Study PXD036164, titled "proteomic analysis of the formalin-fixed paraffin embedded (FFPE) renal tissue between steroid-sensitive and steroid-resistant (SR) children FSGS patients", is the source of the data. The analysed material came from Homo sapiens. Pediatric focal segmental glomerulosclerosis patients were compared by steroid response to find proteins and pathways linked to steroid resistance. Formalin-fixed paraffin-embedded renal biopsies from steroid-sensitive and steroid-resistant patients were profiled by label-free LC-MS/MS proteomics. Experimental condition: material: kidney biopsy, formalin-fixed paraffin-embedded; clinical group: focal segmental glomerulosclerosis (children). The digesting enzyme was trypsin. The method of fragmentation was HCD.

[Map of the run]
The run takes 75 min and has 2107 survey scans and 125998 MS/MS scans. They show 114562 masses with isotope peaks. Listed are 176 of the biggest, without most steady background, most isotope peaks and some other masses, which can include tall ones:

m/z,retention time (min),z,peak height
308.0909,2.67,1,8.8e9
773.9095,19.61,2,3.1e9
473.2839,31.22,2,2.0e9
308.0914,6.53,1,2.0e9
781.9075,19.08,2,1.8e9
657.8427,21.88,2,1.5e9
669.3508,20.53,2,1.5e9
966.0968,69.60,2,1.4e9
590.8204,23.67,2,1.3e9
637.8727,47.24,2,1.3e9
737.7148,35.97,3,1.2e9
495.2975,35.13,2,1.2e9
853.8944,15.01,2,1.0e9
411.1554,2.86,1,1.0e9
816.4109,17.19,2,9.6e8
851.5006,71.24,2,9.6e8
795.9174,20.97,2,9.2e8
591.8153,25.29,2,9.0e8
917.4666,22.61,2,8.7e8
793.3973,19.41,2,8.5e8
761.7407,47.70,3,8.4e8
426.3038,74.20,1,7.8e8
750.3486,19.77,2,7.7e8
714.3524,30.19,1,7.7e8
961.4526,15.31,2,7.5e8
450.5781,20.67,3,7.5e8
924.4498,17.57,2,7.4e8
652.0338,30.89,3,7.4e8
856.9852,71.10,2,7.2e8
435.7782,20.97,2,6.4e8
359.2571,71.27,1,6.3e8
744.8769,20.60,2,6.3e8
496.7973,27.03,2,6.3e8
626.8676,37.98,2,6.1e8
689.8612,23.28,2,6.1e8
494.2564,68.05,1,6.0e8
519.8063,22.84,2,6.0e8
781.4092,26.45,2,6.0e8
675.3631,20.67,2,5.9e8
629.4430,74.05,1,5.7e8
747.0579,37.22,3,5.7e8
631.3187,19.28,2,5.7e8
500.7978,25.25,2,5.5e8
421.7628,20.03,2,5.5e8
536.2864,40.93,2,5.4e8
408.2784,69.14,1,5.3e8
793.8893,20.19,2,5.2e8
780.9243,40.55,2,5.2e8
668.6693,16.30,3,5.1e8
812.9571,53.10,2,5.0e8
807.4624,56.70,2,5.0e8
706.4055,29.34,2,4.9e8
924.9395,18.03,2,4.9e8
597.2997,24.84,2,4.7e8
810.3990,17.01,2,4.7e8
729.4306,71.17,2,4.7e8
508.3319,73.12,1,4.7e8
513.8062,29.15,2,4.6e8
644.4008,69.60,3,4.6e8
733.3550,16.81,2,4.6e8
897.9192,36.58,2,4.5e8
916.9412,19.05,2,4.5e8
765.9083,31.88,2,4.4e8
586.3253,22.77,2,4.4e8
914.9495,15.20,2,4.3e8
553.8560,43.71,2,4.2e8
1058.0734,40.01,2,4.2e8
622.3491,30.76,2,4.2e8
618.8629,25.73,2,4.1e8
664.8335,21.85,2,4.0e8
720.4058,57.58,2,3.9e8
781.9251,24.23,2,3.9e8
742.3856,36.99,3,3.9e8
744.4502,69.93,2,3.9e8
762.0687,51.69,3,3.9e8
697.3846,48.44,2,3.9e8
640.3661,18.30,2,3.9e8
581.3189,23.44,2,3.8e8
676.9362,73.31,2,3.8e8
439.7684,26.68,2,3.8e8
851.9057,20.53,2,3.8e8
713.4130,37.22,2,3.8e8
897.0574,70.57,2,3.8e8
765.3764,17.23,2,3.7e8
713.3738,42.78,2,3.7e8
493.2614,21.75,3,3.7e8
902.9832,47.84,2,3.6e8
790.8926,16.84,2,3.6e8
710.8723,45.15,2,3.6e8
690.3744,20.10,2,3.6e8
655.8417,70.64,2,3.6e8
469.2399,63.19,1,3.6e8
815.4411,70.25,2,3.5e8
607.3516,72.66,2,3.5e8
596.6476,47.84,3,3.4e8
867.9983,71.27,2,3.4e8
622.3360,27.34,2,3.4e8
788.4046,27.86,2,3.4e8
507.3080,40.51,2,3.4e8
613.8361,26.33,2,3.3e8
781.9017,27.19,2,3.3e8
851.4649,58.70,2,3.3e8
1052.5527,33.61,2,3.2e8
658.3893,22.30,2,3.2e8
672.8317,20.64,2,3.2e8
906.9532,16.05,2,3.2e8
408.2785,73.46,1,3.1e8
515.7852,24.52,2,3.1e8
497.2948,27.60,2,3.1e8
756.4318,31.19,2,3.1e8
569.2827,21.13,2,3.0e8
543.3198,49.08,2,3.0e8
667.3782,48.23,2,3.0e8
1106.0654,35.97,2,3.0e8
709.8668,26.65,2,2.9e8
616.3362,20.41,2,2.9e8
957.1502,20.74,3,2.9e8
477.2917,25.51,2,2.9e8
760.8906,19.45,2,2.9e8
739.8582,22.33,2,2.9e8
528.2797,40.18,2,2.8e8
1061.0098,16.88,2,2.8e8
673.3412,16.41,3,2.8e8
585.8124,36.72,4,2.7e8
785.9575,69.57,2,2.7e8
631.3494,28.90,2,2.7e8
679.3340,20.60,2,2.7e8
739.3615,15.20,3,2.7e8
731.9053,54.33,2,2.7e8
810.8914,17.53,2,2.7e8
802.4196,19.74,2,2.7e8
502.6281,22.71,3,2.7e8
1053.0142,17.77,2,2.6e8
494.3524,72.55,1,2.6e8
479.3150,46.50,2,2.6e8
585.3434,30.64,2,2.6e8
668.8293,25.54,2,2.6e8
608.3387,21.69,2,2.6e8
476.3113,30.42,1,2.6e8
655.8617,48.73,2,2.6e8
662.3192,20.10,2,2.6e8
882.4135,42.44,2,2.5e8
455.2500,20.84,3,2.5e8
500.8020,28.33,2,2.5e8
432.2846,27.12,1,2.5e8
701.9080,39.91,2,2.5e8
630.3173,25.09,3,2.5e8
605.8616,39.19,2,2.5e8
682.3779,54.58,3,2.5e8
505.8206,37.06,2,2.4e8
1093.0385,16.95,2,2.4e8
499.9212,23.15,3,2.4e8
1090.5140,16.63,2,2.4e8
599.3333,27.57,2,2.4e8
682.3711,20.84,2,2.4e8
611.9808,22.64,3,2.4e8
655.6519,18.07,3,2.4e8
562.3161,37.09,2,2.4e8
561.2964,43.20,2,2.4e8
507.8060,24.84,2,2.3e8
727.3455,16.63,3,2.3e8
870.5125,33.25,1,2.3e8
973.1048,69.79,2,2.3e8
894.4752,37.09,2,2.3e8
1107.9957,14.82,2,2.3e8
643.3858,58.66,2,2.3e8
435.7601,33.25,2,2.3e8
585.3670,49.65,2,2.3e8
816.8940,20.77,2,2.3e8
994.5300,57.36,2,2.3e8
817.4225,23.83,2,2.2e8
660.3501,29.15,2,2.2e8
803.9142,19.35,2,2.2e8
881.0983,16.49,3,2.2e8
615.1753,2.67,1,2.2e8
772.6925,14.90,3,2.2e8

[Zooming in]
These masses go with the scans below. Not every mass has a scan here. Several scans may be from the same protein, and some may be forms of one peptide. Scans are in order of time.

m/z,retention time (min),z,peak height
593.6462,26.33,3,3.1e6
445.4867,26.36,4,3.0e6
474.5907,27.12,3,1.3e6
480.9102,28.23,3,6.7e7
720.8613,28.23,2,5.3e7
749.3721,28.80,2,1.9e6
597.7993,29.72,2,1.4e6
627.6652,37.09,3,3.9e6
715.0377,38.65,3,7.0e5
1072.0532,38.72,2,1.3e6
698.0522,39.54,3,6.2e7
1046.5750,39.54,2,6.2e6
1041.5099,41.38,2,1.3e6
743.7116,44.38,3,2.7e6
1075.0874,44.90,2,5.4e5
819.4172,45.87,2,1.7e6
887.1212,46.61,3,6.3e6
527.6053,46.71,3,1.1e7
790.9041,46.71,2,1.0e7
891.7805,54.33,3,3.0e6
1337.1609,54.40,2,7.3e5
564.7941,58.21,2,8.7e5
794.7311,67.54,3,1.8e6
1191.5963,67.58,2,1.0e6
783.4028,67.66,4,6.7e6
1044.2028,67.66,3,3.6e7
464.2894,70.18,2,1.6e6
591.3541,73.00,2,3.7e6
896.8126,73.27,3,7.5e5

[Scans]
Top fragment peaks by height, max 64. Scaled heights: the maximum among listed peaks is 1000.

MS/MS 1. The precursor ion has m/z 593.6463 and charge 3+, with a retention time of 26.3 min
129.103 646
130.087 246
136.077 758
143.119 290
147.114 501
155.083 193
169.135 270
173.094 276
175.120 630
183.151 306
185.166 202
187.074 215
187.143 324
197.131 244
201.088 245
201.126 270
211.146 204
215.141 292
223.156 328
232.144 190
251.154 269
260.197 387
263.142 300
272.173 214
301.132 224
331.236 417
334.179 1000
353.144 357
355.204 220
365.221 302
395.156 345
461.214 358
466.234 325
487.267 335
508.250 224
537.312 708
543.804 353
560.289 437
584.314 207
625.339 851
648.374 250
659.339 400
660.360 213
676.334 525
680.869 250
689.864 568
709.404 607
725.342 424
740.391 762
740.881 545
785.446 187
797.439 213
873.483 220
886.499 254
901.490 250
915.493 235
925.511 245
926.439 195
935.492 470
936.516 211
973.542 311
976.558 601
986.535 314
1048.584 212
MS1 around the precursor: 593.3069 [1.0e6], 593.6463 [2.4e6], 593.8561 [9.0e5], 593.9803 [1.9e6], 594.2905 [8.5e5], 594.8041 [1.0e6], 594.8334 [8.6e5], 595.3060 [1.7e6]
Call: ADLTEYLSTHYK[+14.0157]APR
Est. probability: 0.85
Next best: none of these [0.15]
Source protein: Cytochrome b-c1 complex subunit 1, mitochondrial (UQCRC1, P31930)
Annotation: 175.120 is y1+, 272.173 is y2+, 648.374 is y5+, 785.446 is y6+, 886.499 is y7+, 487.267 is y8++, 543.804 is y9++, 625.339 is y10++, 689.864 is y11++, 740.391 is y12++, 187.074 is b2+, 136.077 is immonium Y

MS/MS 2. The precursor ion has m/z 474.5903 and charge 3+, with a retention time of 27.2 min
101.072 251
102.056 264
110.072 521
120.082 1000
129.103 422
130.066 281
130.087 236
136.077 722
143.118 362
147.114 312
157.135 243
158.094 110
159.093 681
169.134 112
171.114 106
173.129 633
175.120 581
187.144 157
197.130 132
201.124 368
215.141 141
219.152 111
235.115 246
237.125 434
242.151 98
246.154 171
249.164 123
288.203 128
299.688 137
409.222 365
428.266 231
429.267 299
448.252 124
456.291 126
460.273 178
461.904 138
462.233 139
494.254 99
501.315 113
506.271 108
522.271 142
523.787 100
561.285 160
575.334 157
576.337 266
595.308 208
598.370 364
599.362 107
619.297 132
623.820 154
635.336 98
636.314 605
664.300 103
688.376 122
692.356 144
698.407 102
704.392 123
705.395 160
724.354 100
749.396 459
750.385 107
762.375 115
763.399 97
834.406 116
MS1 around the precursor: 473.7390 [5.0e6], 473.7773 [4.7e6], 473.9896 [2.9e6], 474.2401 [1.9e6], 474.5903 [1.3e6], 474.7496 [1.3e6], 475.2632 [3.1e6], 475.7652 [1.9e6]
Call: AIK[+14.0157]ELEEWYAR
Est. probability: 0.50
Next best: AIKE[+14.0157]LEEWYAR [0.20]; none of these [0.30]
The doubt is over which residue is modified.
Source protein: Clathrin light chain A (CLTA, P09496), if the peptide is right
Annotation (top candidate): 175.120 is y1+, 246.154 is y2+, 409.222 is y3+, 595.308 is y4+, 724.354 is y5+, 456.291 is b4+, 698.407 is b6+, 158.094 is y1-NH3+, 157.135 is a2+, 102.056 is immonium E, 136.077 is immonium Y, 159.093 is immonium W

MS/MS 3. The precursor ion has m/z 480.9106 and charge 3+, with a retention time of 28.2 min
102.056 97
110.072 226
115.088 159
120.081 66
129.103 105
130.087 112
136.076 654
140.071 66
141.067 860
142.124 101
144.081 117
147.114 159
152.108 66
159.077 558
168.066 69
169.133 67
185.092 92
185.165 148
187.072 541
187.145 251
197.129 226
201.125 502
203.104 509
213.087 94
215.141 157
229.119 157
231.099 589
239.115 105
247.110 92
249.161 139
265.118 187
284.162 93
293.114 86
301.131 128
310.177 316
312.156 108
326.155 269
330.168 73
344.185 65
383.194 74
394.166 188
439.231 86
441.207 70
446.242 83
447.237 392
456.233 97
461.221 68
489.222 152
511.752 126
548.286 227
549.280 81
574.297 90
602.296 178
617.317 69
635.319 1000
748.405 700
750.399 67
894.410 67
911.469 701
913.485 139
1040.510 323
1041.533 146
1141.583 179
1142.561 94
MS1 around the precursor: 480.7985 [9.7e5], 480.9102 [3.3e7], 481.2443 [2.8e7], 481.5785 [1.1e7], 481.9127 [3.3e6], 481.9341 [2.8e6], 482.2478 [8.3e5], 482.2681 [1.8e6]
Relative to scan 1, the neutral mass is about 338.21 Da lighter. Shared peaks include that scan's b2+. Shifted by that mass, divided by the ion's charge: that scan's y6+ to 447.237 (y3+ here), y7+ to 548.286 (y4+ here), y10++ to 456.233 (y7++ here).
Call: ADLTEYLSTHYK
Est. probability: 0.99
Next best: n/a
Source protein: Cytochrome b-c1 complex subunit 1, mitochondrial (UQCRC1, P31930)
Annotation: 147.114 is y1+, 310.177 is y2+, 447.237 is y3+, 548.286 is y4+, 635.319 is y5+, 748.405 is y6+, 911.469 is y7+, 456.233 is y7++, 1040.510 is y8+, 187.072 is b2+, 129.103 is y1-H2O+, 130.087 is y1-NH3+, 511.752 is y8-H2O++, 383.194 is b4-H2O+, 159.077 is a2+, 187.145 is LT-CO internal, 197.129 is LT-H2O internal, 201.125 is LS internal, 203.104 is TE-CO internal, 213.087 is TE-H2O internal, 215.141 is LT internal, 229.119 is DL internal, 231.099 is TE internal, 239.115 is TH internal, 265.118 is EY-CO internal, 293.114 is EY internal, 301.131 is HY internal, 312.156 is DLT-H2O internal, 330.168 is DLT internal, 344.185 is LTE internal, 394.166 is TEY internal, 439.231 is LSTH internal, 102.056 is immonium E, 110.072 is immonium H, 136.076 is immonium Y

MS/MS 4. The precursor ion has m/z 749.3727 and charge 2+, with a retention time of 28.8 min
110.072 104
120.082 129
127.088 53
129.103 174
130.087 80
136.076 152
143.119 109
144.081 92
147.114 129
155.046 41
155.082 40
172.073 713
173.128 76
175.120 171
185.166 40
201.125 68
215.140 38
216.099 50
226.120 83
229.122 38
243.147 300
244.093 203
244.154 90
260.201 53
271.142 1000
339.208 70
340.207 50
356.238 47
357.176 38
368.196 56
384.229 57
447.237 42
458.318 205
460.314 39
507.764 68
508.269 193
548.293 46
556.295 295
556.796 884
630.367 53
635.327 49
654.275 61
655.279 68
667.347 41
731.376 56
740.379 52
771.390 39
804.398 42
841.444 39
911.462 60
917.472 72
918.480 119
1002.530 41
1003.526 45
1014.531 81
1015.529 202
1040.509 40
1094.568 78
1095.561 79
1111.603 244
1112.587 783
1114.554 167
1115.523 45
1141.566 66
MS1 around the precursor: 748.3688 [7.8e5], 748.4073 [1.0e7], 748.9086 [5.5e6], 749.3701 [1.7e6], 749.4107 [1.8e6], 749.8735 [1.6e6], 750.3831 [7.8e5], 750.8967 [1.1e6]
Call: [+57.0215]-ADLTEYLSTHYK
Est. probability: 0.25
Next best: AD[+57.0215]LTEYLSTHYK [0.10]; none of these [0.65]
The doubt is over which residue is modified.
Source protein: Cytochrome b-c1 complex subunit 1, mitochondrial (UQCRC1, P31930), if the peptide is right
Annotation (top candidate): 147.114 is y1+, 447.237 is y3+, 548.293 is y4+, 635.327 is y5+, 911.462 is y7+, 1040.509 is y8+, 1141.566 is y9+, 244.093 is b2+, 357.176 is b3+, 129.103 is y1-H2O+, 130.087 is y1-NH3+, 731.376 is y6-NH3+, 216.099 is a2+, 110.072 is immonium H, 136.076 is immonium Y

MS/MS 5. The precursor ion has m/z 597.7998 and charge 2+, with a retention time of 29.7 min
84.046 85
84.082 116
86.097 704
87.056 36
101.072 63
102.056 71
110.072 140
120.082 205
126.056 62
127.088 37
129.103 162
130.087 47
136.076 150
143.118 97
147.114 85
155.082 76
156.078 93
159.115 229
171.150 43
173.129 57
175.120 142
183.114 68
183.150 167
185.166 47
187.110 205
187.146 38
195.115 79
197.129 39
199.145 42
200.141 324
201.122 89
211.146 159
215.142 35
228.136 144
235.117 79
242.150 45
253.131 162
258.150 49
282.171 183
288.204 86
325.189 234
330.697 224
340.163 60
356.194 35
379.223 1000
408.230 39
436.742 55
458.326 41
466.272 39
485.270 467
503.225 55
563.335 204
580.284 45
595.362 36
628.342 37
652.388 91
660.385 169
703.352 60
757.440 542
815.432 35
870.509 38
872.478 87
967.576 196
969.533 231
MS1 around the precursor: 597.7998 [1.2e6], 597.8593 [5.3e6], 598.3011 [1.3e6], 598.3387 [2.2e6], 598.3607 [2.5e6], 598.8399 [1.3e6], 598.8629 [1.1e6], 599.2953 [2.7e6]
Call: SVASFSIYSPH
Est. probability: 0.80
Next best: none of these [0.20]
Source protein: Carboxypeptidase Q (CPQ, Q9Y646), if the peptide is right
Annotation: 156.078 is y1+, 253.131 is y2+, 340.163 is y3+, 503.225 is y4+, 703.352 is y6+, 187.110 is b2+, 258.150 is b3+, 159.115 is a2+, 86.097 is immonium L/I, 110.072 is immonium H, 120.082 is immonium F, 136.076 is immonium Y

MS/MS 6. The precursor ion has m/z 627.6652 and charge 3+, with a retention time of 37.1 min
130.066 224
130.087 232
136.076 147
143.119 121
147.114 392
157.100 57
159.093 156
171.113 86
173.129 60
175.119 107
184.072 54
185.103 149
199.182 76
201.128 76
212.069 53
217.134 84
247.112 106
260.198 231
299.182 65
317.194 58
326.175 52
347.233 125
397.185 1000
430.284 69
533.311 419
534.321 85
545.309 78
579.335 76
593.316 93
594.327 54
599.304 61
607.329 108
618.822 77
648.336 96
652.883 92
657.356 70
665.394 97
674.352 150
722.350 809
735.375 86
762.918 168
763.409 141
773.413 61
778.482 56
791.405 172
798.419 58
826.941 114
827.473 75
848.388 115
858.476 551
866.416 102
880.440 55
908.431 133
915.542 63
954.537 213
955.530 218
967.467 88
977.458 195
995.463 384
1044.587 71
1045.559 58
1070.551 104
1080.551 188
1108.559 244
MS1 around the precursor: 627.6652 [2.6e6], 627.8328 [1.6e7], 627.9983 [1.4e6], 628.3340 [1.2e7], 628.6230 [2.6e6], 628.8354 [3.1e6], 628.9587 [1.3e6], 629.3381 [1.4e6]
Call: NNGAGYFLEHLAFK[+14.0157]GTK
Est. probability: 0.85
Next best: none of these [0.15]
Source protein: Cytochrome b-c1 complex subunit 1, mitochondrial (UQCRC1, P31930)
Annotation: 147.114 is y1+, 665.394 is y6+, 778.482 is y7+, 915.542 is y8+, 1044.587 is y9+, 579.335 is y10++, 652.883 is y11++, 762.918 is y13++, 798.419 is y14++, 826.941 is y15++, 130.087 is y1-NH3+, 212.069 is b2-NH3+, 136.076 is immonium Y

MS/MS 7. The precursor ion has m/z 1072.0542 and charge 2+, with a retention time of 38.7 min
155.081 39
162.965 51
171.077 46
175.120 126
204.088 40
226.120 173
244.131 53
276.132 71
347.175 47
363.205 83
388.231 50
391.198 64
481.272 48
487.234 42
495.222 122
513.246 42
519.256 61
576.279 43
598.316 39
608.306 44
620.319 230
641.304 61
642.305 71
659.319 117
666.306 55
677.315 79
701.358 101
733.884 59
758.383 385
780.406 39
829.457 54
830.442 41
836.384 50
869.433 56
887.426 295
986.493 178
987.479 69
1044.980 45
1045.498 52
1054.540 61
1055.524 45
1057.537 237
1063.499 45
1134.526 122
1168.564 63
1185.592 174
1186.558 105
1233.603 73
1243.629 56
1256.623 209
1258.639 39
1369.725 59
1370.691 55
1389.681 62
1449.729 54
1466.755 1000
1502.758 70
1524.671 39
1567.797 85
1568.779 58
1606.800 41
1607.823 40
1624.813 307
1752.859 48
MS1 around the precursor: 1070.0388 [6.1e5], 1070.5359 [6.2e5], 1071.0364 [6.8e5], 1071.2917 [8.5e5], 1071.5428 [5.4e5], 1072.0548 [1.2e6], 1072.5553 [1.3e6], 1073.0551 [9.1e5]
Call: ATAFQGTPLAQAVEGPSENVR
Est. probability: 0.99
Next best: n/a
Source protein: Cytochrome b-c1 complex subunit 1, mitochondrial (UQCRC1, P31930)
Annotation: 175.120 is y1+, 388.231 is y3+, 701.358 is y6+, 758.383 is y7+, 887.426 is y8+, 986.493 is y9+, 1057.537 is y10+, 1185.592 is y11+, 1256.623 is y12+, 1369.725 is y13+, 1466.755 is y14+, 733.884 is y14++, 1567.797 is y15+, 1624.813 is y16+, 1752.859 is y17+, 244.131 is b3+, 391.198 is b4+, 519.256 is b5+, 576.279 is b6+, 677.315 is b7+, 1168.564 is y11-NH3+, 1449.729 is y14-NH3+, 1606.800 is y16-H2O+, 1607.823 is y16-NH3+, 155.081 is b2-H2O+, 226.120 is b3-H2O+, 659.319 is b7-H2O+, 363.205 is a4+, 276.132 is FQ internal

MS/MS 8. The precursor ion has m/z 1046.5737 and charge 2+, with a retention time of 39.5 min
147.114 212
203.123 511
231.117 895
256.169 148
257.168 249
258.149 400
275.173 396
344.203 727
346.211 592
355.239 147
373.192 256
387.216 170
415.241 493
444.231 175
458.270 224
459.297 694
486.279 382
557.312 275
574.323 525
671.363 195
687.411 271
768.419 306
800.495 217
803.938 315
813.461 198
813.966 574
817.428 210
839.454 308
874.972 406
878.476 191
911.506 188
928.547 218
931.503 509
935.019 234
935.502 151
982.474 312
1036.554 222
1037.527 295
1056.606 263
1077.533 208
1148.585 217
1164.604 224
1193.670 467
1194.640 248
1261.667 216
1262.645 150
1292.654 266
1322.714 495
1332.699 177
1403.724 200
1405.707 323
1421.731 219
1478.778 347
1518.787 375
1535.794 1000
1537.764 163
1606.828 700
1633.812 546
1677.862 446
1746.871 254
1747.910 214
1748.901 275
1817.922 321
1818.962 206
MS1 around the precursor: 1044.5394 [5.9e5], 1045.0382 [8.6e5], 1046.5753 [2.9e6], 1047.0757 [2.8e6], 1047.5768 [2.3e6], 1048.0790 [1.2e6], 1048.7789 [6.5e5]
Call: MVLAAAGGVEHQQLLDLAQK
Est. probability: 0.99
Next best: n/a
Source protein: Cytochrome b-c1 complex subunit 1, mitochondrial (UQCRC1, P31930)
Annotation: 147.114 is y1+, 275.173 is y2+, 346.211 is y3+, 459.297 is y4+, 574.323 is y5+, 687.411 is y6+, 800.495 is y7+, 928.547 is y8+, 1056.606 is y9+, 1193.670 is y10+, 1322.714 is y11+, 1478.778 is y13+, 1535.794 is y14+, 768.419 is y14++, 1606.828 is y15+, 803.938 is y15++, 1677.862 is y16+, 839.454 is y16++, 1748.901 is y17+, 874.972 is y17++, 931.503 is y18++, 231.117 is b2+, 344.203 is b3+, 415.241 is b4+, 486.279 is b5+, 557.312 is b6+, 671.363 is b8+, 1164.604 is b12+, 1292.654 is b13+, 1405.707 is b14+, 1518.787 is b15+, 1633.812 is b16+, 817.428 is b16++, 258.149 is y2-NH3+, 911.506 is y8-NH3+, 203.123 is a2+, 256.169 is LAA internal, 355.239 is QLL internal

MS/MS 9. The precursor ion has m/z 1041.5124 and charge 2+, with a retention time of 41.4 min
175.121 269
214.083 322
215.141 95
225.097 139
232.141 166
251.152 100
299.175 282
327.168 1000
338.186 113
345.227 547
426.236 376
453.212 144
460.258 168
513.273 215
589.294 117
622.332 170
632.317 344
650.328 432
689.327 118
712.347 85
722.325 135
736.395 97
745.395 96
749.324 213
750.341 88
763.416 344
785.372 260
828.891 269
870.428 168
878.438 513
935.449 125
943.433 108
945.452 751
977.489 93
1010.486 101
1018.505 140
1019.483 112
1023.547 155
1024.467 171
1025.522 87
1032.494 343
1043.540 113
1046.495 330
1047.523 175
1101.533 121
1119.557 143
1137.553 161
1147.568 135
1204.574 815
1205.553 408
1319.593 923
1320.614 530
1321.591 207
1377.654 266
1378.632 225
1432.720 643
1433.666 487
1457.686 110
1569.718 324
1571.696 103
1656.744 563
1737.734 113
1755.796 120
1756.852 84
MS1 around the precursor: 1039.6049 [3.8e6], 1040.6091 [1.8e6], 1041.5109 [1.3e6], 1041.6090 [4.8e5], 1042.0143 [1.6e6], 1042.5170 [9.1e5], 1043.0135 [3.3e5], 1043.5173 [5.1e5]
Call: [+27.9949]-NALVSHLDGTTPVC[+57.0215]EDIGR
Est. probability: 0.90
Next best: n/a
Source protein: Cytochrome b-c1 complex subunit 1, mitochondrial (UQCRC1, P31930)
Annotation: 175.121 is y1+, 232.141 is y2+, 345.227 is y3+, 460.258 is y4+, 589.294 is y5+, 749.324 is y6+, 945.452 is y8+, 1046.495 is y9+, 1204.574 is y11+, 1319.593 is y12+, 1569.718 is y14+, 785.372 is y14++, 1656.744 is y15+, 828.891 is y15++, 214.083 is b2+, 327.168 is b3+, 426.236 is b4+, 513.273 is b5+, 650.328 is b6+, 763.416 is b7+, 878.438 is b8+, 935.449 is b9+, 1137.553 is b11+, 632.317 is b6-H2O+, 745.395 is b7-H2O+, 1018.505 is b10-H2O+, 1019.483 is b10-NH3+, 1119.557 is b11-H2O+, 299.175 is a3+, 622.332 is a6+, 1032.494 is prec-H2O++, 225.097 is SH internal, 251.152 is HL internal, 338.186 is SHL internal, 453.212 is SHLD internal

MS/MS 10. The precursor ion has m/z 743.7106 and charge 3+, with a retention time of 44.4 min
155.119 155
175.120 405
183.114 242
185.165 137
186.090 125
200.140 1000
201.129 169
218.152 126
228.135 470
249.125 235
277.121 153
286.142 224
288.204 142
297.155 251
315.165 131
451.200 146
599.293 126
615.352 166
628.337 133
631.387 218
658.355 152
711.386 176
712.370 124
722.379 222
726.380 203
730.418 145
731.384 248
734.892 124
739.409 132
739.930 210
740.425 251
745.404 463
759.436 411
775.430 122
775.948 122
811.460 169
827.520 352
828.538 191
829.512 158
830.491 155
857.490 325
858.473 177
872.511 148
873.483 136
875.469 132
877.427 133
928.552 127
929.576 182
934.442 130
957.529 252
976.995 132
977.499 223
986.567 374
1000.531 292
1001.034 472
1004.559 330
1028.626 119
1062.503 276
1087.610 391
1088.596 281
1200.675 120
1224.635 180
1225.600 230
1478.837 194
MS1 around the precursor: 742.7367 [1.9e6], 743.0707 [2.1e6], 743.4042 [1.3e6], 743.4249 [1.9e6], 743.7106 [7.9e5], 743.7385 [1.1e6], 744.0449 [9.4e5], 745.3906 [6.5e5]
Call: FETEK[+14.0157]NNGAGYFLEHLAFK
Est. probability: 0.30
Next best: FETE[+14.0157]KNNGAGYFLEHLAFK [0.10]; none of these [0.60]
The doubt is over which residue is modified.
Source protein: Cytochrome b-c1 complex subunit 1, mitochondrial (UQCRC1, P31930), if the peptide is right
Annotation (top candidate): 183.114 is y3++, 615.352 is y5+, 857.490 is y7+, 1004.559 is y8+, 1224.635 is y10+, 976.995 is y17++, 277.121 is b2+, 934.442 is b8+, 1062.503 is b10+, 726.380 is y6-H2O+, 249.125 is a2+, 977.499 is y17++ isotope

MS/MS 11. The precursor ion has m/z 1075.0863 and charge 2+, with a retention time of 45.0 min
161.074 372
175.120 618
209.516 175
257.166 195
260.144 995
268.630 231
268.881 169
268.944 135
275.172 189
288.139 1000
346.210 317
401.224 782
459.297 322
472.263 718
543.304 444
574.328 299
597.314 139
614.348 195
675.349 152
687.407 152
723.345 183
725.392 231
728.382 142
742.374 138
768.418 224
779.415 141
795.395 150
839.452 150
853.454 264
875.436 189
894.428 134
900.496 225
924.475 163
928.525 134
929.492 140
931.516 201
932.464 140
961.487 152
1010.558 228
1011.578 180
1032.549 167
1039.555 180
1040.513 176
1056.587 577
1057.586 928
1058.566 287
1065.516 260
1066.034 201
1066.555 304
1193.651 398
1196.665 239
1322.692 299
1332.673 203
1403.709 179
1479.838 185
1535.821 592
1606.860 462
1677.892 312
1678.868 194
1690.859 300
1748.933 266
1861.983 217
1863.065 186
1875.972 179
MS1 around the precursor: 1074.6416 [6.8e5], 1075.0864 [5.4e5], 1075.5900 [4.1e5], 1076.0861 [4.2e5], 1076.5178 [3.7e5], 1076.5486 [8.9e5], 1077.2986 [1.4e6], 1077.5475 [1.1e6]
Against scan 8, the neutral mass is about 57.03 Da heavier. The peaks in common include that scan's y11+, y14+, y14++, y15+, y16+, y16++, y17+ and y18++. Shifted by that mass: scan 8's b2+ to 288.139, b3+ to 401.224, b4+ to 472.263, b5+ to 543.304, b8+ to 728.382.
Call: [+57.0215]-MVLAAAGGVEHQQLLDLAQK
Est. probability: 0.70
Next best: none of these [0.30]
Source protein: Cytochrome b-c1 complex subunit 1, mitochondrial (UQCRC1, P31930), if the peptide is right
Annotation: 275.172 is y2+, 346.210 is y3+, 459.297 is y4+, 574.328 is y5+, 687.407 is y6+, 1056.587 is y9+, 1193.651 is y10+, 1322.692 is y11+, 1535.821 is y14+, 768.418 is y14++, 1606.860 is y15+, 1677.892 is y16+, 839.452 is y16++, 1748.933 is y17+, 1861.983 is y18+, 931.516 is y18++, 288.139 is b2+, 401.224 is b3+, 472.263 is b4+, 543.304 is b5+, 728.382 is b8+, 675.349 is b13++, 1690.859 is b16+, 779.415 is b15-H2O++, 929.492 is b18-NH3++, 161.074 is a1+, 260.144 is a2+, 1066.555 is prec-NH3++

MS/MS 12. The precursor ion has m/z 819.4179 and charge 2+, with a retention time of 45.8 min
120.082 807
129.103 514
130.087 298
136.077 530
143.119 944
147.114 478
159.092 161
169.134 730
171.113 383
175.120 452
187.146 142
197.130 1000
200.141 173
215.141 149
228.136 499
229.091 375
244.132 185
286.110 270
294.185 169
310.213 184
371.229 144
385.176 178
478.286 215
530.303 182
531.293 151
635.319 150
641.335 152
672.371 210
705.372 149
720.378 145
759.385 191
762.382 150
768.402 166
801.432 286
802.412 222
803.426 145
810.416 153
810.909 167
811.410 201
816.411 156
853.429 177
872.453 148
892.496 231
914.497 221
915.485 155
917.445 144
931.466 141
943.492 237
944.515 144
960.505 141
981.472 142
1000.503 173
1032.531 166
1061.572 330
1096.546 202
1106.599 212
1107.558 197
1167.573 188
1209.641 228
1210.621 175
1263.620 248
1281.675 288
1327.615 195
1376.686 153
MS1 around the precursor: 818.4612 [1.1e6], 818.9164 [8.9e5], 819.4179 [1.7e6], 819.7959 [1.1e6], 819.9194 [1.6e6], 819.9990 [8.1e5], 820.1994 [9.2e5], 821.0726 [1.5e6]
Relative to scan 6, the neutral mass is about 243.15 Da lighter. The peaks in common include that scan's y1+. Moved by the same mass, divided by the ion's charge: scan 6's y9+ to 801.432 (y6+ here), y11++ to 531.293 (y8++ here), y13++ to 641.335 (y10++ here), y15++ to 705.372 (y12++ here).
Call: NNGAGYFLEH[+57.0215]LAFK
Est. probability: 0.70
Next best: none of these [0.30]
Source protein: Cytochrome b-c1 complex subunit 1, mitochondrial (UQCRC1, P31930), if the peptide is right
Annotation: 147.114 is y1+, 294.185 is y2+, 672.371 is y5+, 801.432 is y6+, 914.497 is y7+, 1061.572 is y8+, 531.293 is y8++, 1281.675 is y10+, 641.335 is y10++, 705.372 is y12++, 762.382 is y13++, 229.091 is b2+, 286.110 is b3+, 129.103 is y1-H2O+, 130.087 is y1-NH3+, 1327.615 is b12-NH3+, 810.416 is prec-H2O++, 810.909 is prec-NH3++, 120.082 is immonium F, 136.077 is immonium Y, 811.410 is prec-NH3++ isotope

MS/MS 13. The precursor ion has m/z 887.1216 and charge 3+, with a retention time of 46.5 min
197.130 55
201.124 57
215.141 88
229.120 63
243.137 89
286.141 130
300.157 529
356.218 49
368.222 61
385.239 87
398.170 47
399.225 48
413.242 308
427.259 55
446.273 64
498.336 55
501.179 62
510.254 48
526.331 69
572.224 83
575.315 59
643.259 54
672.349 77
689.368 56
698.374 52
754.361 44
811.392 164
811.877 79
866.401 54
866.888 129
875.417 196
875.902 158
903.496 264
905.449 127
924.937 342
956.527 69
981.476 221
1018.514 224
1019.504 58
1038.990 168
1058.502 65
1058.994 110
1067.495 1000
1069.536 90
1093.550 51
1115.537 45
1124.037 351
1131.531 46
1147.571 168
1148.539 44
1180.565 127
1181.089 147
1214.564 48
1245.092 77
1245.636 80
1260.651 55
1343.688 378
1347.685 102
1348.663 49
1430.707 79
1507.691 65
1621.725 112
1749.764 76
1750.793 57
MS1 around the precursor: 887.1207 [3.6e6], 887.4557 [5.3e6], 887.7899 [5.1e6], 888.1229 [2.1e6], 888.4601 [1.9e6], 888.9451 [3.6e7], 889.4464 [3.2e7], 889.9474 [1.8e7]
Call: AVELLGDIVQNC[+57.0215]SLEDSQIEK[+14.0157]ER
Est. probability: 0.65
Next best: AVELLGDIVQNC[+57.0215]SLEDSQIEKE[+14.0157]R [0.25]
The doubt is over which residue is modified.
Source protein: Cytochrome b-c1 complex subunit 1, mitochondrial (UQCRC1, P31930)
Annotation (top candidate): 446.273 is y3+, 575.315 is y4+, 903.496 is y7+, 1018.514 is y8+, 1147.571 is y9+, 1260.651 is y10+, 1347.685 is y11+, 1507.691 is y12+, 754.361 is y12++, 1621.725 is y13+, 811.392 is y13++, 875.417 is y14++, 924.937 is y15++, 981.476 is y16++, 1038.990 is y17++, 1067.495 is y18++, 1124.037 is y19++, 1245.092 is y21++, 300.157 is b3+, 413.242 is b4+, 526.331 is b5+, 698.374 is b7+, 866.401 is y14-H2O++, 866.888 is y14-NH3++, 1058.502 is y18-H2O++, 1058.994 is y18-NH3++, 1115.537 is y19-NH3++, 201.124 is SL internal, 229.120 is VE internal, 286.141 is LGD internal, 356.218 is ELL internal, 399.225 is LLGD internal

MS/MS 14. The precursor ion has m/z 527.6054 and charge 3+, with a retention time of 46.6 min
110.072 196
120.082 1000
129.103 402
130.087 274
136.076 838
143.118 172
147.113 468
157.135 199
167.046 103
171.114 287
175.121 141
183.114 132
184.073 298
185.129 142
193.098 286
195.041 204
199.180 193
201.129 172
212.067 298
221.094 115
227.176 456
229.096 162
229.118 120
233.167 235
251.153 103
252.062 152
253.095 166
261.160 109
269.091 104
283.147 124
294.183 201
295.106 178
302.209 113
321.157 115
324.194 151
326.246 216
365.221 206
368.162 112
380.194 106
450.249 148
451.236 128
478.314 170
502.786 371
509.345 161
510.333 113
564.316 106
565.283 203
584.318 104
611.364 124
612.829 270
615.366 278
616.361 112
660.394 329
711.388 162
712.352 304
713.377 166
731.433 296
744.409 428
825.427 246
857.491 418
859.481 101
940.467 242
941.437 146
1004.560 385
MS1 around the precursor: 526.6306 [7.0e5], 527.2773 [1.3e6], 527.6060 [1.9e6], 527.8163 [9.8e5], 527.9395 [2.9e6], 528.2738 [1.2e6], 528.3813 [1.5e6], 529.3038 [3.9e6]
Against scan 6, the neutral mass is about 300.18 Da lighter. Shared peaks include that scan's y1+. Shifted by that mass, divided by the ion's charge: scan 6's y6+ to 365.221 (y3+ here), y8+ to 615.366 (y5+ here), y9+ to 744.409 (y6+ here), y11++ to 502.786 (y8++ here), y13++ to 612.829 (y10++ here).
Call: NNGAGYFLEHLAFK
Est. probability: 0.99
Next best: n/a
Source protein: Cytochrome b-c1 complex subunit 1, mitochondrial (UQCRC1, P31930)
Annotation: 147.113 is y1+, 294.183 is y2+, 365.221 is y3+, 183.114 is y3++, 615.366 is y5+, 744.409 is y6+, 857.491 is y7+, 1004.560 is y8+, 502.786 is y8++, 584.318 is y9++, 612.829 is y10++, 229.096 is b2+, 129.103 is y1-H2O+, 130.087 is y1-NH3+, 212.067 is b2-NH3+, 269.091 is b3-NH3+, 157.135 is LA-CO internal, 185.129 is LA internal, 193.098 is GY-CO internal, 221.094 is GY internal, 233.167 is FL-CO internal, 251.153 is HL internal, 261.160 is FL internal, 368.162 is GYF internal, 380.194 is LEH internal, 451.236 is EHLA internal, 110.072 is immonium H, 120.082 is immonium F, 136.076 is immonium Y

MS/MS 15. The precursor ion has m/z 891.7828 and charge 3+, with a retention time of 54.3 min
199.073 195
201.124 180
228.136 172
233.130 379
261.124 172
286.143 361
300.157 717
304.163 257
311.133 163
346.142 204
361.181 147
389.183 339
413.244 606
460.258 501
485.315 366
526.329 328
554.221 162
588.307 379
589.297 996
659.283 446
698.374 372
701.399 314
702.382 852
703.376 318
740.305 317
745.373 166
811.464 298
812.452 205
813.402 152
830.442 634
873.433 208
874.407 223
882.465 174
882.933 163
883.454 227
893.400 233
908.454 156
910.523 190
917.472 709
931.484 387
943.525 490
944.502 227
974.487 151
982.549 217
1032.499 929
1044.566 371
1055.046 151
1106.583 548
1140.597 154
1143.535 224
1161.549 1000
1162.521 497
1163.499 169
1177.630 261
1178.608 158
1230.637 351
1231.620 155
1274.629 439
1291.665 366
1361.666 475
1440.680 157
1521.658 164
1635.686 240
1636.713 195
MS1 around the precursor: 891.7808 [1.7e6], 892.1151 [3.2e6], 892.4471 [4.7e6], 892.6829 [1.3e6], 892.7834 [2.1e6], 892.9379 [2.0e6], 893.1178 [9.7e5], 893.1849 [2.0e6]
Call: AVELLGDIVQNC[+57.0215]SLEDSQIEK[+27.9949]ER
Est. probability: 0.90
Next best: n/a
Source protein: Cytochrome b-c1 complex subunit 1, mitochondrial (UQCRC1, P31930)
Annotation: 304.163 is y2+, 460.258 is y3+, 589.297 is y4+, 702.382 is y5+, 830.442 is y6+, 917.472 is y7+, 1032.499 is y8+, 1161.549 is y9+, 1274.629 is y10+, 1361.666 is y11+, 300.157 is b3+, 413.244 is b4+, 526.329 is b5+, 698.374 is b7+, 811.464 is b8+, 910.523 is b9+, 286.143 is y4-H2O++, 813.402 is y6-NH3+, 1143.535 is y9-H2O+, 201.124 is SL internal, 228.136 is VQ internal

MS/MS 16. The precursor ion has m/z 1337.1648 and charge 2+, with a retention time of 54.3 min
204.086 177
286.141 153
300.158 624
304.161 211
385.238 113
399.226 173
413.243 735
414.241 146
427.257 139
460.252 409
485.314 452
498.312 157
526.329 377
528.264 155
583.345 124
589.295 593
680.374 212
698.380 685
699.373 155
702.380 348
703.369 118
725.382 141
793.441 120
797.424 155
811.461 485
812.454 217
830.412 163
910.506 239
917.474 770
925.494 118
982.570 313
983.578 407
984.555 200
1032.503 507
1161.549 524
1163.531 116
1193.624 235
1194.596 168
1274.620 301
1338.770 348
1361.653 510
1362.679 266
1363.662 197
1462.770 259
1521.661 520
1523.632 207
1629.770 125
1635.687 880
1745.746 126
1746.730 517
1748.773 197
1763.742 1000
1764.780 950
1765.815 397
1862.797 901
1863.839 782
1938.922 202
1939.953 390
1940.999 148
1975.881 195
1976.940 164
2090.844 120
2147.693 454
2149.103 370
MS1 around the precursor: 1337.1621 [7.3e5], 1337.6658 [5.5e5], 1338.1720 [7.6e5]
Same neutral mass as scan 15, in a different charge state and at about the same time. Recurring here: that scan's y3+, y4+, y5+, y7+, y8+, y9+, y10+ and y11+.
Call: AVELLGDIVQNC[+57.0215]SLEDSQIEK[+27.9949]ER
Est. probability: 0.90
Next best: n/a
Source protein: Cytochrome b-c1 complex subunit 1, mitochondrial (UQCRC1, P31930)
Annotation: 304.161 is y2+, 460.252 is y3+, 589.295 is y4+, 702.380 is y5+, 917.474 is y7+, 1032.503 is y8+, 1161.549 is y9+, 1274.620 is y10+, 1361.653 is y11+, 1521.661 is y12+, 300.158 is b3+, 413.243 is b4+, 526.329 is b5+, 583.345 is b6+, 698.380 is b7+, 811.461 is b8+, 1745.746 is y14-H2O+, 1746.730 is y14-NH3+, 680.374 is b7-H2O+, 793.441 is b8-H2O+, 286.141 is EK[+27.9949] internal, 399.226 is IEK[+27.9949] internal

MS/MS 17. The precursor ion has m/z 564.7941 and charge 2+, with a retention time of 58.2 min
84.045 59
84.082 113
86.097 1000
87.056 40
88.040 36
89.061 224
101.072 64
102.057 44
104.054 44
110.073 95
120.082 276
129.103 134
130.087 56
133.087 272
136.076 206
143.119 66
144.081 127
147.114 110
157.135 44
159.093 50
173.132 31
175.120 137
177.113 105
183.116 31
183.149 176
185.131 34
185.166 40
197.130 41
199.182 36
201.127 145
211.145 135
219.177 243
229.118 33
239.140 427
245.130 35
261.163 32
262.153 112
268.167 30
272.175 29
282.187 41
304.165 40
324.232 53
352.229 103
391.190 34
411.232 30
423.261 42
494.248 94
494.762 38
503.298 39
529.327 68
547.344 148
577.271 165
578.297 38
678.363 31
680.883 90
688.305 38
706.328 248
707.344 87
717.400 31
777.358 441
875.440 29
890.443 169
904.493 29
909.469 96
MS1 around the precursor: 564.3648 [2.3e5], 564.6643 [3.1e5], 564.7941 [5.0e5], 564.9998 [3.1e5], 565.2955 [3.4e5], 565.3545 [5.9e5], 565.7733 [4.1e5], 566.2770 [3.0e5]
Call: [+27.9949]-IPLAEWESR
Est. probability: 0.85
Next best: none of these [0.15]
Source protein: Cytochrome b-c1 complex subunit 1, mitochondrial (UQCRC1, P31930)
Annotation: 175.120 is y1+, 262.153 is y2+, 391.190 is y3+, 577.271 is y4+, 706.328 is y5+, 777.358 is y6+, 890.443 is y7+, 494.248 is y8++, 239.140 is b2+, 352.229 is b3+, 423.261 is b4+, 245.130 is y2-NH3+, 688.305 is y5-H2O+, 211.145 is a2+, 324.232 is a3+, 157.135 is LA-CO internal, 185.131 is LA internal, 84.045 is immonium E-H2O, 86.097 is immonium L/I, 102.057 is immonium E, 159.093 is immonium W

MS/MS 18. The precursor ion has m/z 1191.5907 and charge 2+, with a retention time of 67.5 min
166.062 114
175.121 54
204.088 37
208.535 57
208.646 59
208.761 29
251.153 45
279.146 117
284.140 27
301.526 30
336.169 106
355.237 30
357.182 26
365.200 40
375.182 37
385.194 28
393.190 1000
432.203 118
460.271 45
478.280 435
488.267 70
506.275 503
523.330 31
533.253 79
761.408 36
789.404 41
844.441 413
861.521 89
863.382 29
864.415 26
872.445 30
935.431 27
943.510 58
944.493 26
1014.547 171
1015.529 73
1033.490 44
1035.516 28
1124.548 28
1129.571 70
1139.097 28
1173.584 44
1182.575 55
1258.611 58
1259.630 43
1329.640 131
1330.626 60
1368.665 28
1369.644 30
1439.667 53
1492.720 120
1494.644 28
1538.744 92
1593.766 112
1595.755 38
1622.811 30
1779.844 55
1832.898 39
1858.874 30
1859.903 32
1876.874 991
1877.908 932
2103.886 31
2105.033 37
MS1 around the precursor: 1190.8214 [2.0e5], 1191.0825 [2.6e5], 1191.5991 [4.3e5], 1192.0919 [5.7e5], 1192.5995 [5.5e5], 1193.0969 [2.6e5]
Call: [+27.9949]-HLGGIPWTYAEDAVPTLTPC[+57.0215]R
Est. probability: 0.90
Next best: n/a
Source protein: Cytochrome b-c1 complex subunit 1, mitochondrial (UQCRC1, P31930)
Annotation: 175.121 is y1+, 432.203 is y3+, 533.253 is y4+, 844.441 is y7+, 943.510 is y8+, 1014.547 is y9+, 1129.571 is y10+, 1258.611 is y11+, 1329.640 is y12+, 1492.720 is y13+, 1593.766 is y14+, 1779.844 is y15+, 166.062 is b1+, 279.146 is b2+, 336.169 is b3+, 393.190 is b4+, 506.275 is b5+, 789.404 is b7+, 1124.548 is b10+, 1439.667 is b13+, 1538.744 is b14+, 1858.874 is y16-H2O+, 375.182 is b4-H2O+, 488.267 is b5-H2O+, 872.445 is b8-H2O+, 1035.516 is b9-H2O+, 251.153 is a2+, 478.280 is a5+, 1182.575 is prec-H2O++, 284.140 is PW internal

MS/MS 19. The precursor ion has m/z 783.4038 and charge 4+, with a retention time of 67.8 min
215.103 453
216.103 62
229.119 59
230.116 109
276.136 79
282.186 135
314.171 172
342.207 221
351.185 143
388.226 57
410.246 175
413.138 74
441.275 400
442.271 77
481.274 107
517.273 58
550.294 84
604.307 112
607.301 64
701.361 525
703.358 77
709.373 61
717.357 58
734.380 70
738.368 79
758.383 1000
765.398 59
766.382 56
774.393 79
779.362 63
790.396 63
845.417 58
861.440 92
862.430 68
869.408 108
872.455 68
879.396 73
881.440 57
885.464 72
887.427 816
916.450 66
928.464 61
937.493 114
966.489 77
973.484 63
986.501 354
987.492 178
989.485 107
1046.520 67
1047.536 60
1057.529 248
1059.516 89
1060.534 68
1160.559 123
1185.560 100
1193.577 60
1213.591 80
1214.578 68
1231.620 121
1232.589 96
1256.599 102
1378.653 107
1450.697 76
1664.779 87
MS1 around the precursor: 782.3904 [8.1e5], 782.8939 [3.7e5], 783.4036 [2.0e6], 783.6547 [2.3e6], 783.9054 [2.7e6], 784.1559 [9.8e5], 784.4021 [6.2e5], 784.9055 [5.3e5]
Relative to scan 7, this peptide measures about 987.49 Da heavier. Recurring here: that scan's y3+, y6+, y7+, y8+, y9+, y10+ and y12+. Shifted by that mass: that scan's b3+ to 1231.620 (b11+ here), b7+ to 1664.779 (b15+ here).
Call: DVVFNYLHATAFQGTPLAQAVEGPSENVR
Est. probability: 0.99
Next best: n/a
Source protein: Cytochrome b-c1 complex subunit 1, mitochondrial (UQCRC1, P31930)
Annotation: 388.226 is y3+, 517.273 is y4+, 604.307 is y5+, 701.361 is y6+, 351.185 is y6++, 758.383 is y7+, 887.427 is y8+, 986.501 is y9+, 1057.529 is y10+, 1256.599 is y12+, 215.103 is b2+, 314.171 is b3+, 1059.516 is b9+, 1160.559 is b10+, 1231.620 is b11+, 1378.653 is b12+, 1664.779 is b15+, 881.440 is b16++, 973.484 is b18++, 869.408 is y8-H2O+, 1213.591 is b11-H2O+, 1214.578 is b11-NH3+, 607.301 is b11-H2O++, 229.119 is VE internal, 276.136 is FQ internal, 481.274 is PLAQA internal

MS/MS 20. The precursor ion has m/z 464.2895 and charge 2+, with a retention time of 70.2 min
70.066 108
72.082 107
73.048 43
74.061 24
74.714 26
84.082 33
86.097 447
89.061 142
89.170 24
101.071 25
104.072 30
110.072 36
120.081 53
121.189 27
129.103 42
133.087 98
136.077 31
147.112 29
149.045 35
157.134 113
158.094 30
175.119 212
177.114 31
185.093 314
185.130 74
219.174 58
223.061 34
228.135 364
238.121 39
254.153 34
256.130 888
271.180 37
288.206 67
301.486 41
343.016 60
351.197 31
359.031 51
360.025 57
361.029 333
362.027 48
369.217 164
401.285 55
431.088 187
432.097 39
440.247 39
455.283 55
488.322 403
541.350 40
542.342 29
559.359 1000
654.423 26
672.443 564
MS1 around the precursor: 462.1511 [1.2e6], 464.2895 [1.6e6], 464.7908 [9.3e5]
Call: [+27.9949]-VGALASLIR
Est. probability: 0.90
Next best: n/a
Source protein: Carboxypeptidase Q (CPQ, Q9Y646)
Annotation: 175.119 is y1+, 288.206 is y2+, 401.285 is y3+, 488.322 is y4+, 559.359 is y5+, 672.443 is y6+, 185.093 is b2+, 256.130 is b3+, 369.217 is b4+, 440.247 is b5+, 158.094 is y1-NH3+, 271.180 is y2-NH3+, 541.350 is y5-H2O+, 238.121 is b3-H2O+, 228.135 is a3+, 455.283 is prec-H2O++, 157.134 is AL-CO internal, 185.130 is AL internal, 72.082 is immonium V, 86.097 is immonium L/I

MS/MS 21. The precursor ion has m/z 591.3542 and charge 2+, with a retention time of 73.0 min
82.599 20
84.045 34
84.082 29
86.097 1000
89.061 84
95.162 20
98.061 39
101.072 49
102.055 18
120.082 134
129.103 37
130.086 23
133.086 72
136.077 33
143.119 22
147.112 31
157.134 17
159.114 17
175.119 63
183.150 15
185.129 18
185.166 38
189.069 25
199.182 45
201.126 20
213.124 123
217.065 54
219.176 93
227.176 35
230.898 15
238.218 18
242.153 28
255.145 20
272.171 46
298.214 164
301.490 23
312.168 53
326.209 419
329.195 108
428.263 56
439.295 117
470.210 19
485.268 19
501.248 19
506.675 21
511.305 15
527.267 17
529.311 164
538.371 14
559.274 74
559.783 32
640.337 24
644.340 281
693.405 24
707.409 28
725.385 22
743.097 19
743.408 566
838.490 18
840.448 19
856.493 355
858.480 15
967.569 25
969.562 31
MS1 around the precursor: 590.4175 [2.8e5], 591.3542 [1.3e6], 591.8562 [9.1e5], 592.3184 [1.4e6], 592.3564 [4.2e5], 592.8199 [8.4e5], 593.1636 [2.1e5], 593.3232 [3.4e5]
Call: [+27.9949]-LALLVDTVGPR
Est. probability: 0.90
Next best: n/a
Source protein: Carboxypeptidase Q (CPQ, Q9Y646)
Annotation: 175.119 is y1+, 272.171 is y2+, 329.195 is y3+, 428.263 is y4+, 529.311 is y5+, 644.340 is y6+, 743.408 is y7+, 856.493 is y8+, 213.124 is b2+, 326.209 is b3+, 439.295 is b4+, 255.145 is y2-NH3+, 312.168 is y3-NH3+, 511.305 is y5-H2O+, 185.129 is a2+, 298.214 is a3+, 199.182 is LL-CO internal, 201.126 is TV internal, 227.176 is LL internal, 86.097 is immonium L/I

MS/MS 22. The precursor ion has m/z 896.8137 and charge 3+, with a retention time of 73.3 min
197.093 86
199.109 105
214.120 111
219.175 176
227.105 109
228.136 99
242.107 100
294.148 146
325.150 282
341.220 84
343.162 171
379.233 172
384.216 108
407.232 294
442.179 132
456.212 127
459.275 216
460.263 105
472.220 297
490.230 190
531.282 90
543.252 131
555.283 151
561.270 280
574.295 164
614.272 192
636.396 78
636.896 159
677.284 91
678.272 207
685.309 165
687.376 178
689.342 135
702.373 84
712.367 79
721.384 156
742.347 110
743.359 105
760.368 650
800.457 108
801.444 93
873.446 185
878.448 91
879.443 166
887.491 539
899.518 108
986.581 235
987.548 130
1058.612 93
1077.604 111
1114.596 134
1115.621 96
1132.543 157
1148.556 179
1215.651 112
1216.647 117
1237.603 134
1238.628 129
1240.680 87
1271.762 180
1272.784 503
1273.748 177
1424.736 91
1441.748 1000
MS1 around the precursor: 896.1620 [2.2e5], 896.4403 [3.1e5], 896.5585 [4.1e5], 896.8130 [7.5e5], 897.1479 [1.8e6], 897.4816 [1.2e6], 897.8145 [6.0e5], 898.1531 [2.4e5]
Call: STAT[-18.0106]FAQALQFVPETQVSLLDNGLR
Est. probability: 0.45
Next best: ST[-18.0106]ATFAQALQFVPETQVSLLDNGLR [0.30]; S[-18.0106]TATFAQALQFVPETQVSLLDNGLR [0.15]
The doubt is over which residue is modified.
Source protein: Cytochrome b-c1 complex subunit 1, mitochondrial (UQCRC1, P31930)
Annotation (top candidate): 459.275 is y4+, 574.295 is y5+, 687.376 is y6+, 800.457 is y7+, 887.491 is y8+, 986.581 is y9+, 1215.651 is y11+, 1441.748 is y13+, 721.384 is y13++, 343.162 is b4+, 490.230 is b5+, 561.270 is b6+, 760.368 is b8+, 873.446 is b9+, 1148.556 is b11+, 1424.736 is y13-NH3+, 712.367 is y13-H2O++, 325.150 is b4-H2O+, 472.220 is b5-H2O+, 543.252 is b6-H2O+, 742.347 is b8-H2O+, 228.136 is QV internal, 456.212 is PETQ internal, 1216.647 is y11+ isotope

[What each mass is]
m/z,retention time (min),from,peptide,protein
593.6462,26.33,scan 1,ADLTEYLSTHYK[+14.0157]APR,UQCRC1
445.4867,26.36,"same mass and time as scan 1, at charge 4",ADLTEYLSTHYK[+14.0157]APR,UQCRC1
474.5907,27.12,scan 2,AIK[+14.0157]ELEEWYAR (uncertain),"CLTA, if the peptide is right"
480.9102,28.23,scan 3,ADLTEYLSTHYK,UQCRC1
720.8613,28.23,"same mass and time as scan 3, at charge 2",ADLTEYLSTHYK,UQCRC1
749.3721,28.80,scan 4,[+57.0215]-ADLTEYLSTHYK (only a guess),"UQCRC1, if the peptide is right"
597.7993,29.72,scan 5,SVASFSIYSPH (uncertain),"CPQ, if the peptide is right"
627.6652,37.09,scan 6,NNGAGYFLEHLAFK[+14.0157]GTK,UQCRC1
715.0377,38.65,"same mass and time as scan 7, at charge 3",ATAFQGTPLAQAVEGPSENVR,UQCRC1
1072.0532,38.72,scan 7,ATAFQGTPLAQAVEGPSENVR,UQCRC1
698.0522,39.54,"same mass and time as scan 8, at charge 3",MVLAAAGGVEHQQLLDLAQK,UQCRC1
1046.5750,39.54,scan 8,MVLAAAGGVEHQQLLDLAQK,UQCRC1
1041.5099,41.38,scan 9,[+27.9949]-NALVSHLDGTTPVC[+57.0215]EDIGR,UQCRC1
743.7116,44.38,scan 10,FETEK[+14.0157]NNGAGYFLEHLAFK (only a guess),"UQCRC1, if the peptide is right"
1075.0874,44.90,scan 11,[+57.0215]-MVLAAAGGVEHQQLLDLAQK (uncertain),"UQCRC1, if the peptide is right"
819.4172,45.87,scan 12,NNGAGYFLEH[+57.0215]LAFK (uncertain),"UQCRC1, if the peptide is right"
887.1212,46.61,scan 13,AVELLGDIVQNC[+57.0215]SLEDSQIEK[+14.0157]ER (site uncertain),UQCRC1
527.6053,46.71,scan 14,NNGAGYFLEHLAFK,UQCRC1
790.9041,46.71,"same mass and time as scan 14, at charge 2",NNGAGYFLEHLAFK,UQCRC1
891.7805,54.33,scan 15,AVELLGDIVQNC[+57.0215]SLEDSQIEK[+27.9949]ER,UQCRC1
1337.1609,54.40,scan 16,AVELLGDIVQNC[+57.0215]SLEDSQIEK[+27.9949]ER,UQCRC1
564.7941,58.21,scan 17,[+27.9949]-IPLAEWESR,UQCRC1
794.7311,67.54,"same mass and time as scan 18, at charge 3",[+27.9949]-HLGGIPWTYAEDAVPTLTPC[+57.0215]R,UQCRC1
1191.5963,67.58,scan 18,[+27.9949]-HLGGIPWTYAEDAVPTLTPC[+57.0215]R,UQCRC1
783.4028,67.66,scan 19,DVVFNYLHATAFQGTPLAQAVEGPSENVR,UQCRC1
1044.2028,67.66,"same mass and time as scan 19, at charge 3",DVVFNYLHATAFQGTPLAQAVEGPSENVR,UQCRC1
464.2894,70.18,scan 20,[+27.9949]-VGALASLIR,CPQ
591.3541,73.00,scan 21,[+27.9949]-LALLVDTVGPR,CPQ
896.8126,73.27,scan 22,STAT[-18.0106]FAQALQFVPETQVSLLDNGLR (site uncertain),UQCRC1

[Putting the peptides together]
- Scans 1, 3, 6, 7, 8, 9, 13, 14, 15, 16, 17, 18, 19 and 22: 12 peptides of Cytochrome b-c1 complex subunit 1, mitochondrial (UQCRC1, P31930). These scans cover residues 34-58, 86-102, 143-165, 181-209, 214-269, 397-415 and 424-432 of its 480 residues. Scans 4, 10, 11 and 12 may belong here too.
- Scans 20 and 21: 2 peptides of Carboxypeptidase Q (CPQ, Q9Y646). These scans cover residues 67-77 and 197-205 of its 472 residues. Scan 5 may belong here too.